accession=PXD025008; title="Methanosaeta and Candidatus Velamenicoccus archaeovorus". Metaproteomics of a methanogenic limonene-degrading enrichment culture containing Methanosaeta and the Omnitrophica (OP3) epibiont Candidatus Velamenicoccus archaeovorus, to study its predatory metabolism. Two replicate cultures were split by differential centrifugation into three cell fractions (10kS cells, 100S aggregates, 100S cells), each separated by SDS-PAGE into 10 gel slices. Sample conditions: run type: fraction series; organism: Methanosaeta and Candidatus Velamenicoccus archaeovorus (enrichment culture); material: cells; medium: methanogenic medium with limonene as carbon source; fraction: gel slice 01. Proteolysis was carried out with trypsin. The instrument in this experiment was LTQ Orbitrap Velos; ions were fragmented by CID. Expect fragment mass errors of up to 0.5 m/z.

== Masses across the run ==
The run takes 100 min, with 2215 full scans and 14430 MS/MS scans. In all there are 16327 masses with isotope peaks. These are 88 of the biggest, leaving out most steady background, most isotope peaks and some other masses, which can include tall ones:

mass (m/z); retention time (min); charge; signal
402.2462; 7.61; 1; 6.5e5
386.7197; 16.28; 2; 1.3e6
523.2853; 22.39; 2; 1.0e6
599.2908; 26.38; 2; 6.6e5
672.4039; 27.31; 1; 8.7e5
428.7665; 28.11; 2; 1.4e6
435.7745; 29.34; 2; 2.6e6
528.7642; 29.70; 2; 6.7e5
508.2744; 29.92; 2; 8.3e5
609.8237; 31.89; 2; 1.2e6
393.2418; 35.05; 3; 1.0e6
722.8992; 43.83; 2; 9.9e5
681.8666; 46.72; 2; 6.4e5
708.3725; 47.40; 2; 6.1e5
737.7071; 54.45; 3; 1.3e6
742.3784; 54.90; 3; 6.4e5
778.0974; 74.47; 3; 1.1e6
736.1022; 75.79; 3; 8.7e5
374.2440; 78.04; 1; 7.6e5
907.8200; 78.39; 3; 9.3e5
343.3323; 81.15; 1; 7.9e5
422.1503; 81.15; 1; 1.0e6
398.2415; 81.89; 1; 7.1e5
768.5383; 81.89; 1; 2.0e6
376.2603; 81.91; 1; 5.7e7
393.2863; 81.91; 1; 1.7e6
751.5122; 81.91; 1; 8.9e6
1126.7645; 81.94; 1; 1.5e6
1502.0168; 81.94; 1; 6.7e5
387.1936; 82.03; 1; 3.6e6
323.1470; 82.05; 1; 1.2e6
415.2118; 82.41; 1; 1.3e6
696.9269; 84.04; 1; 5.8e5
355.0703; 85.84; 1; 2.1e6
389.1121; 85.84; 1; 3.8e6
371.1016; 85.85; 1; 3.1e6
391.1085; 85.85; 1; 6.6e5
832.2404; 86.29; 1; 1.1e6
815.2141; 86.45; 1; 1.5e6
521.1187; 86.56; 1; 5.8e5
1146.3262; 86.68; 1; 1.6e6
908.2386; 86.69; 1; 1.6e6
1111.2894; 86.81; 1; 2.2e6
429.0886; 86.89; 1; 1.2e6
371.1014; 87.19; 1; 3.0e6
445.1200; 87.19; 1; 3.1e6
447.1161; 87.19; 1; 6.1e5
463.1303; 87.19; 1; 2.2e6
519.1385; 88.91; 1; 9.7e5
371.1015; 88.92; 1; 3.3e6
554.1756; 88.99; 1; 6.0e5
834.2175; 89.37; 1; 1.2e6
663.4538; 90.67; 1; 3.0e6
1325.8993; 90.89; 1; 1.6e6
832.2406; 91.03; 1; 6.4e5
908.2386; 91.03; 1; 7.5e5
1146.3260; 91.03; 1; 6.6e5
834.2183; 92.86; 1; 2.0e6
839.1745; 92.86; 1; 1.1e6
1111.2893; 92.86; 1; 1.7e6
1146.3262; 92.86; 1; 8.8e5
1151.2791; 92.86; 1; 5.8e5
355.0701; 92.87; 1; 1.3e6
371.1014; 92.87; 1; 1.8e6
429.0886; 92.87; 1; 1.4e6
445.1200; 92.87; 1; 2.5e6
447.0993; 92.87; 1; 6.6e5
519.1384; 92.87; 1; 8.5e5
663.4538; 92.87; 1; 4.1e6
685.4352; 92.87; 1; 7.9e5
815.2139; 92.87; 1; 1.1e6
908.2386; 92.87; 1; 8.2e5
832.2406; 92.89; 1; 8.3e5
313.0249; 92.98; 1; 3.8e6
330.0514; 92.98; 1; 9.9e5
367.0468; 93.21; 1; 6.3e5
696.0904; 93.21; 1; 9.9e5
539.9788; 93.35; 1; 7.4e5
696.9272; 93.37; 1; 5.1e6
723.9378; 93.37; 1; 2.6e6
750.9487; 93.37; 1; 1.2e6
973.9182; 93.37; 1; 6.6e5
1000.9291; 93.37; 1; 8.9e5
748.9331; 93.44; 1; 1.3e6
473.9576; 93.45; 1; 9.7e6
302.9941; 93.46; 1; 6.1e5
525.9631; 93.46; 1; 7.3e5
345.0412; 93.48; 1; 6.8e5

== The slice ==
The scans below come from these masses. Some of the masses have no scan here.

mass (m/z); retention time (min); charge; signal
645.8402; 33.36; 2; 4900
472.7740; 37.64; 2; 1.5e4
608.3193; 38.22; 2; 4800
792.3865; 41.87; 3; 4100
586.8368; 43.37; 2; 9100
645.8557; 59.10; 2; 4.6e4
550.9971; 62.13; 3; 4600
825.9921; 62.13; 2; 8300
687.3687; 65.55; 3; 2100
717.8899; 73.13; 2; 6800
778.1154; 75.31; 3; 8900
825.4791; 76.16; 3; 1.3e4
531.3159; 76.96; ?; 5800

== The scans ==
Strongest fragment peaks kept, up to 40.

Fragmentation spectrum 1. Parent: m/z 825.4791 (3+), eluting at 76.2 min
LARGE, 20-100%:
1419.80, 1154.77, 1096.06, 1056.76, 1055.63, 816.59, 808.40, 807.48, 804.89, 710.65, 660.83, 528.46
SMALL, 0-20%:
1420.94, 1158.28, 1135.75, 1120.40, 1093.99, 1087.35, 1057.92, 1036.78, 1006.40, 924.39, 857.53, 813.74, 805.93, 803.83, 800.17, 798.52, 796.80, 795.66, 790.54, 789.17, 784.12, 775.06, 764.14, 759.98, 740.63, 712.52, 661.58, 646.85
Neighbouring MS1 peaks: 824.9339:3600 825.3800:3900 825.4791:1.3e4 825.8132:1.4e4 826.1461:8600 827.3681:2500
Proposed sequence: unidentified

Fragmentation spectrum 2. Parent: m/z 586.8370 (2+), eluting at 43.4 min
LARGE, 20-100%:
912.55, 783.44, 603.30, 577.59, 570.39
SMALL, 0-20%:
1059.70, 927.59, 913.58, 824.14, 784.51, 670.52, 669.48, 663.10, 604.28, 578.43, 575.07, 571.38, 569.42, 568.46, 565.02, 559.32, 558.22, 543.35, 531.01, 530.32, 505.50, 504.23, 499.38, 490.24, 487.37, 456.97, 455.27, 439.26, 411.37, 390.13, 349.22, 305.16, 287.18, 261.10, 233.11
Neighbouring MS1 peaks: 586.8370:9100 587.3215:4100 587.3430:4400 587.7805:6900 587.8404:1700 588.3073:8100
Proposed sequence: IFENVPGAVVK 0.99
What each peak is: 233.11 is a2, 261.10 is b2, 390.13 is b3, 455.27 is y5-H2O, 456.97 is y9 2+, 504.23 is b4, 530.32 is y10 2+, 570.39 is y6, 571.38 is y6 M+1, 577.59 is p-H2O 2+, 603.30 is b5, 604.28 is b5 M+1, 669.48 is y7, 670.52 is y7 M+1, 783.44 is y8, 784.51 is y8 M+1, 912.55 is y9, 913.58 is y9 M+1, 927.59 is b9, 1059.70 is y10

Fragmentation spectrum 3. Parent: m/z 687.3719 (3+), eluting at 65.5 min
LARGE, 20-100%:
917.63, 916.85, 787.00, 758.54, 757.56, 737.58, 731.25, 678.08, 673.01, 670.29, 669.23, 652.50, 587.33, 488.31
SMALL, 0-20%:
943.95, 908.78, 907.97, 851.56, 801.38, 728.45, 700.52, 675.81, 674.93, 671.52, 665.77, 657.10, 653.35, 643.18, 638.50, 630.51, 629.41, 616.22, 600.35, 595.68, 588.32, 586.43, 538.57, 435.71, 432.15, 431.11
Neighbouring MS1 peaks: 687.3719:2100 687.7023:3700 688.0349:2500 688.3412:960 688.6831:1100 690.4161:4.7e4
Proposed sequence: INPGAFQAYNNLGLVEIAR 0.90
What each peak is: 488.31 is y4, 587.33 is y5, 588.32 is y5 M+1, 600.35 is b6, 652.50 is b12 2+, 700.52 is y6, 728.45 is b7 or b14-H2O 2+, 731.25 is y13 2+, 737.58 is b14 2+, 757.56 is y7, 758.54 is y7 M+1, 787.00 is b15 2+, 851.56 is b16 2+, 907.97 is b17 2+ or y17-H2O 2+, 916.85 is y17 2+

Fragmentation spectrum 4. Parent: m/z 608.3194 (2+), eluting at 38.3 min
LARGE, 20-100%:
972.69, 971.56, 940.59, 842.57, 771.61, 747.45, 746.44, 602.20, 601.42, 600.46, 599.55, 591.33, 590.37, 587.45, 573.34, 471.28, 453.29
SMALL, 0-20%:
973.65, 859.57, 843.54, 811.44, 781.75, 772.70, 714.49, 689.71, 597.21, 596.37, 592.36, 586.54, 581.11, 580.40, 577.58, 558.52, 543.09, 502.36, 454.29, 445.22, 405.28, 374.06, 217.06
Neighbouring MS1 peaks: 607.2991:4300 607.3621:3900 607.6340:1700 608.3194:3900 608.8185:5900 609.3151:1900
Proposed sequence: MIEAGLPVEKE 0.99
What each peak is: 405.28 is y3, 445.22 is b4, 502.36 is b5, 543.09 is y10 2+, 587.45 is a6, 599.55 is p-H2O 2+, 601.42 is y5, 714.49 is y6, 771.61 is y7, 772.70 is y7 M+1, 811.44 is b8, 842.57 is y8, 843.54 is y8 M+1, 940.59 is b9, 971.56 is y9, 972.69 is y9 M+1

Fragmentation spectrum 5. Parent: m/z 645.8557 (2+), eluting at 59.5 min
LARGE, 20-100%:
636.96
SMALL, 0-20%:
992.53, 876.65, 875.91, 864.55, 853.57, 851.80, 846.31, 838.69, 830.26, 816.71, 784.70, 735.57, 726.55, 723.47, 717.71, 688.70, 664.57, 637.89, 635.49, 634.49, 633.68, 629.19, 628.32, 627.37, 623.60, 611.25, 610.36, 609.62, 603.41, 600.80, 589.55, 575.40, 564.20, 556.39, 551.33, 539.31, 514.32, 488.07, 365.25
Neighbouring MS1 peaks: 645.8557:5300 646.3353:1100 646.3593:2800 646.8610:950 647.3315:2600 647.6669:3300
Proposed sequence: no peptide assigned

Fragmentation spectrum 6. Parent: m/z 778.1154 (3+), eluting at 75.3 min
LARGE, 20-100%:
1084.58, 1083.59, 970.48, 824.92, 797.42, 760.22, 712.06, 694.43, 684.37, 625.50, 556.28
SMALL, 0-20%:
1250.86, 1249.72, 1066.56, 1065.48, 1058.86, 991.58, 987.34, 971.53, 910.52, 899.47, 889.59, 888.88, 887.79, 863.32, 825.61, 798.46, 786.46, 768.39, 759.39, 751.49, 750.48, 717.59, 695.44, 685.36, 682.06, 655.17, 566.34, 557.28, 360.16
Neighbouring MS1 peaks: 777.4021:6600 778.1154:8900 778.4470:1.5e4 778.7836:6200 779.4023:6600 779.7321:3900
Proposed sequence: SEAASLNIIAIPEILIQPVGQR 0.99
What each peak is: 360.16 is y3, 556.28 is y5, 557.28 is y5 M+1, 625.50 is y11 2+, 682.06 is y12 2+, 684.37 is y6, 685.36 is y6 M+1, 712.06 is b14 2+, 717.59 is y13 2+, 759.39 is b15-H2O 2+, 786.46 is b8, 797.42 is y7, 798.46 is y7 M+1, 824.92 is b16 2+, 887.79 is y16 2+, 888.88 is b17 2+, 899.47 is b9, 910.52 is y8, 970.48 is b10, 971.53 is b10 M+1, 1058.86 is y20 2+, 1083.59 is b11, 1084.58 is b11 M+1, 1249.72 is y11, 1250.86 is y11 M+1

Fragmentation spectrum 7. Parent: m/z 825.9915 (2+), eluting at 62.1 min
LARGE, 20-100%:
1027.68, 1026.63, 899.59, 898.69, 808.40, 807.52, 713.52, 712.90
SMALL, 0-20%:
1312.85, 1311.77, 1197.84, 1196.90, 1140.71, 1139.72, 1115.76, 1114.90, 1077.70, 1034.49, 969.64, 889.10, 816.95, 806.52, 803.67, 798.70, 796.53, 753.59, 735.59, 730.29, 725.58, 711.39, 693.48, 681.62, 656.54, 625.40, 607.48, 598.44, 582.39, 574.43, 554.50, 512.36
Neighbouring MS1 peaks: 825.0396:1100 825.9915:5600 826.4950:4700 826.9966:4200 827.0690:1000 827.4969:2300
Proposed sequence: ILLN(+0.98)GLGAAPGVASGIVK 0.95
What each peak is: 512.36 is b5, 574.43 is y6, 607.48 is b6-H2O, 625.40 is b6, 656.54 is y15 2+ or y7-NH3, 712.90 is y16 2+, 725.58 is a8, 735.59 is b8-H2O, 753.59 is b8, 796.53 is a9, 806.52 is b9-H2O, 807.52 is b9-NH3, 816.95 is p-H2O 2+, 898.69 is y10, 899.59 is y10 M+1, 969.64 is y11, 1026.63 is y12, 1027.68 is y12 M+1, 1077.70 is b12, 1139.72 is y13, 1140.71 is y13 M+1, 1196.90 is y14, 1197.84 is y14 M+1, 1311.77 is y15, 1312.85 is y15 M+1

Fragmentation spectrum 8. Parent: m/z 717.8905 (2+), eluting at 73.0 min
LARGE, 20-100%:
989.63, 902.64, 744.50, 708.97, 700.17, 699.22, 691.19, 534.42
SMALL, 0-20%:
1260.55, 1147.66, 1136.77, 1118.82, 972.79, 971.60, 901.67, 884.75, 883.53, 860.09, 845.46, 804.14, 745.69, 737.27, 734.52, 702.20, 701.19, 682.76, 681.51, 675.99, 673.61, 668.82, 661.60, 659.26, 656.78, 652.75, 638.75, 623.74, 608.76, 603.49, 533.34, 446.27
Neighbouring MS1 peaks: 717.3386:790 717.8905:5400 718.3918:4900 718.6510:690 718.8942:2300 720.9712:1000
Proposed sequence: (+42.01)-AGQFSGTPIFVLR 0.99
What each peak is: 446.27 is b4, 533.34 is b5, 534.42 is y4, 661.60 is y12 2+, 691.19 is b7, 708.97 is p-H2O 2+, 744.50 is y6, 745.69 is y6 M+1, 845.46 is y7, 883.53 is b9-H2O, 902.64 is y8, 971.60 is y9-H2O, 972.79 is y9-H2O M+1, 989.63 is y9, 1136.77 is y10, 1147.66 is b11

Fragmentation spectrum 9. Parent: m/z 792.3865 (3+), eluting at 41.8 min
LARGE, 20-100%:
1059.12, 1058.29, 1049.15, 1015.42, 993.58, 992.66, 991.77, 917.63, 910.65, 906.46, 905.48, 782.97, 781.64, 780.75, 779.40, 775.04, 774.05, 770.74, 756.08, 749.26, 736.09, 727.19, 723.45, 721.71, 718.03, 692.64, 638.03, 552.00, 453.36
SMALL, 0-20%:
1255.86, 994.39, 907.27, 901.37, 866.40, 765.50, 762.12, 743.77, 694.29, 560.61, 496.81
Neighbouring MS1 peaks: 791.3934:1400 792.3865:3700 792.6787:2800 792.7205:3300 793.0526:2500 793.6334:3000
Proposed sequence: IFEGQAHPVLYQSPTDM(+15.99)GVNR 0.90
What each peak is: 453.36 is y8 2+, 496.81 is y9 2+, 552.00 is y10-H2O 2+, 560.61 is y10 2+, 692.64 is b12 2+, 736.09 is b13 2+, 765.50 is b7-H2O, 901.37 is y16 2+, 905.48 is y8, 906.46 is y8 M+1, 993.58 is y18 2+, 1058.29 is y19 2+, 1255.86 is b11

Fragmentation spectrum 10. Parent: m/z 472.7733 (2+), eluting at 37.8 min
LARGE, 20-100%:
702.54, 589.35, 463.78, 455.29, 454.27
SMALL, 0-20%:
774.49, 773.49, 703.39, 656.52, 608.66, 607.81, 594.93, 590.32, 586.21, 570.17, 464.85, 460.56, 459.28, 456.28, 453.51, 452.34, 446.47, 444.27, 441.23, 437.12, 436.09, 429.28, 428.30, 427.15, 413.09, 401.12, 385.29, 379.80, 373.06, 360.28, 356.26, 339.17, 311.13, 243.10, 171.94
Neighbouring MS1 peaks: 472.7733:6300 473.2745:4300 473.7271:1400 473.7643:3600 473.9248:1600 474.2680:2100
Proposed sequence: GNALLSLEK 0.98
What each peak is: 171.94 is b2, 243.10 is b3, 339.17 is b4-NH3, 356.26 is b4, 444.27 is y8 2+, 452.34 is b5-NH3, 459.28 is y4-NH3, 463.78 is p-H2O 2+, 589.35 is y5, 590.32 is y5 M+1, 702.54 is y6, 703.39 is y6 M+1, 773.49 is y7, 774.49 is y7 M+1

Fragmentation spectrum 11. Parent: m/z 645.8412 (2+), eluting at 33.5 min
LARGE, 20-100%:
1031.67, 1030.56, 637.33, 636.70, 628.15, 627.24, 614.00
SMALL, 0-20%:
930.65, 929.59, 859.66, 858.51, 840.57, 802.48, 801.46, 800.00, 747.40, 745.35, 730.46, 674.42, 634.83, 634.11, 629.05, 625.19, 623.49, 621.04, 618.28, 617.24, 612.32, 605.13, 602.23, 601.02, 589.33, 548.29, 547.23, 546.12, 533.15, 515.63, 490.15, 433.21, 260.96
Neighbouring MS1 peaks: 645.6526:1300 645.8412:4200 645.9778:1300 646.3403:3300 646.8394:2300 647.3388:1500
Proposed sequence: IM(+15.99)TQALAIEER 0.99
What each peak is: 433.21 is y3, 490.15 is b4, 589.33 is y10 2+, 617.24 is y5, 636.70 is p-H2O 2+, 674.42 is b6, 730.46 is y6, 745.35 is b7, 801.46 is y7, 802.48 is y7 M+1, 840.57 is b8-H2O, 858.51 is b8, 929.59 is y8, 1030.56 is y9, 1031.67 is y9 M+1

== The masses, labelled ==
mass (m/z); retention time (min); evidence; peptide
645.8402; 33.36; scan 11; IM(+15.99)TQALAIEER
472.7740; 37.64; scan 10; GNALLSLEK
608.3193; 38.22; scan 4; MIEAGLPVEKE
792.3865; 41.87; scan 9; IFEGQAHPVLYQSPTDM(+15.99)GVNR
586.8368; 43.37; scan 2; IFENVPGAVVK
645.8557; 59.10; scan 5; no label
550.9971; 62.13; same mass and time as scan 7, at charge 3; ILLN(+0.98)GLGAAPGVASGIVK
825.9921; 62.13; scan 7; ILLN(+0.98)GLGAAPGVASGIVK
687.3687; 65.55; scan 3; INPGAFQAYNNLGLVEIAR
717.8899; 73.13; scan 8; (+42.01)-AGQFSGTPIFVLR
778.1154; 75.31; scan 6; SEAASLNIIAIPEILIQPVGQR
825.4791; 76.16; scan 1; no label
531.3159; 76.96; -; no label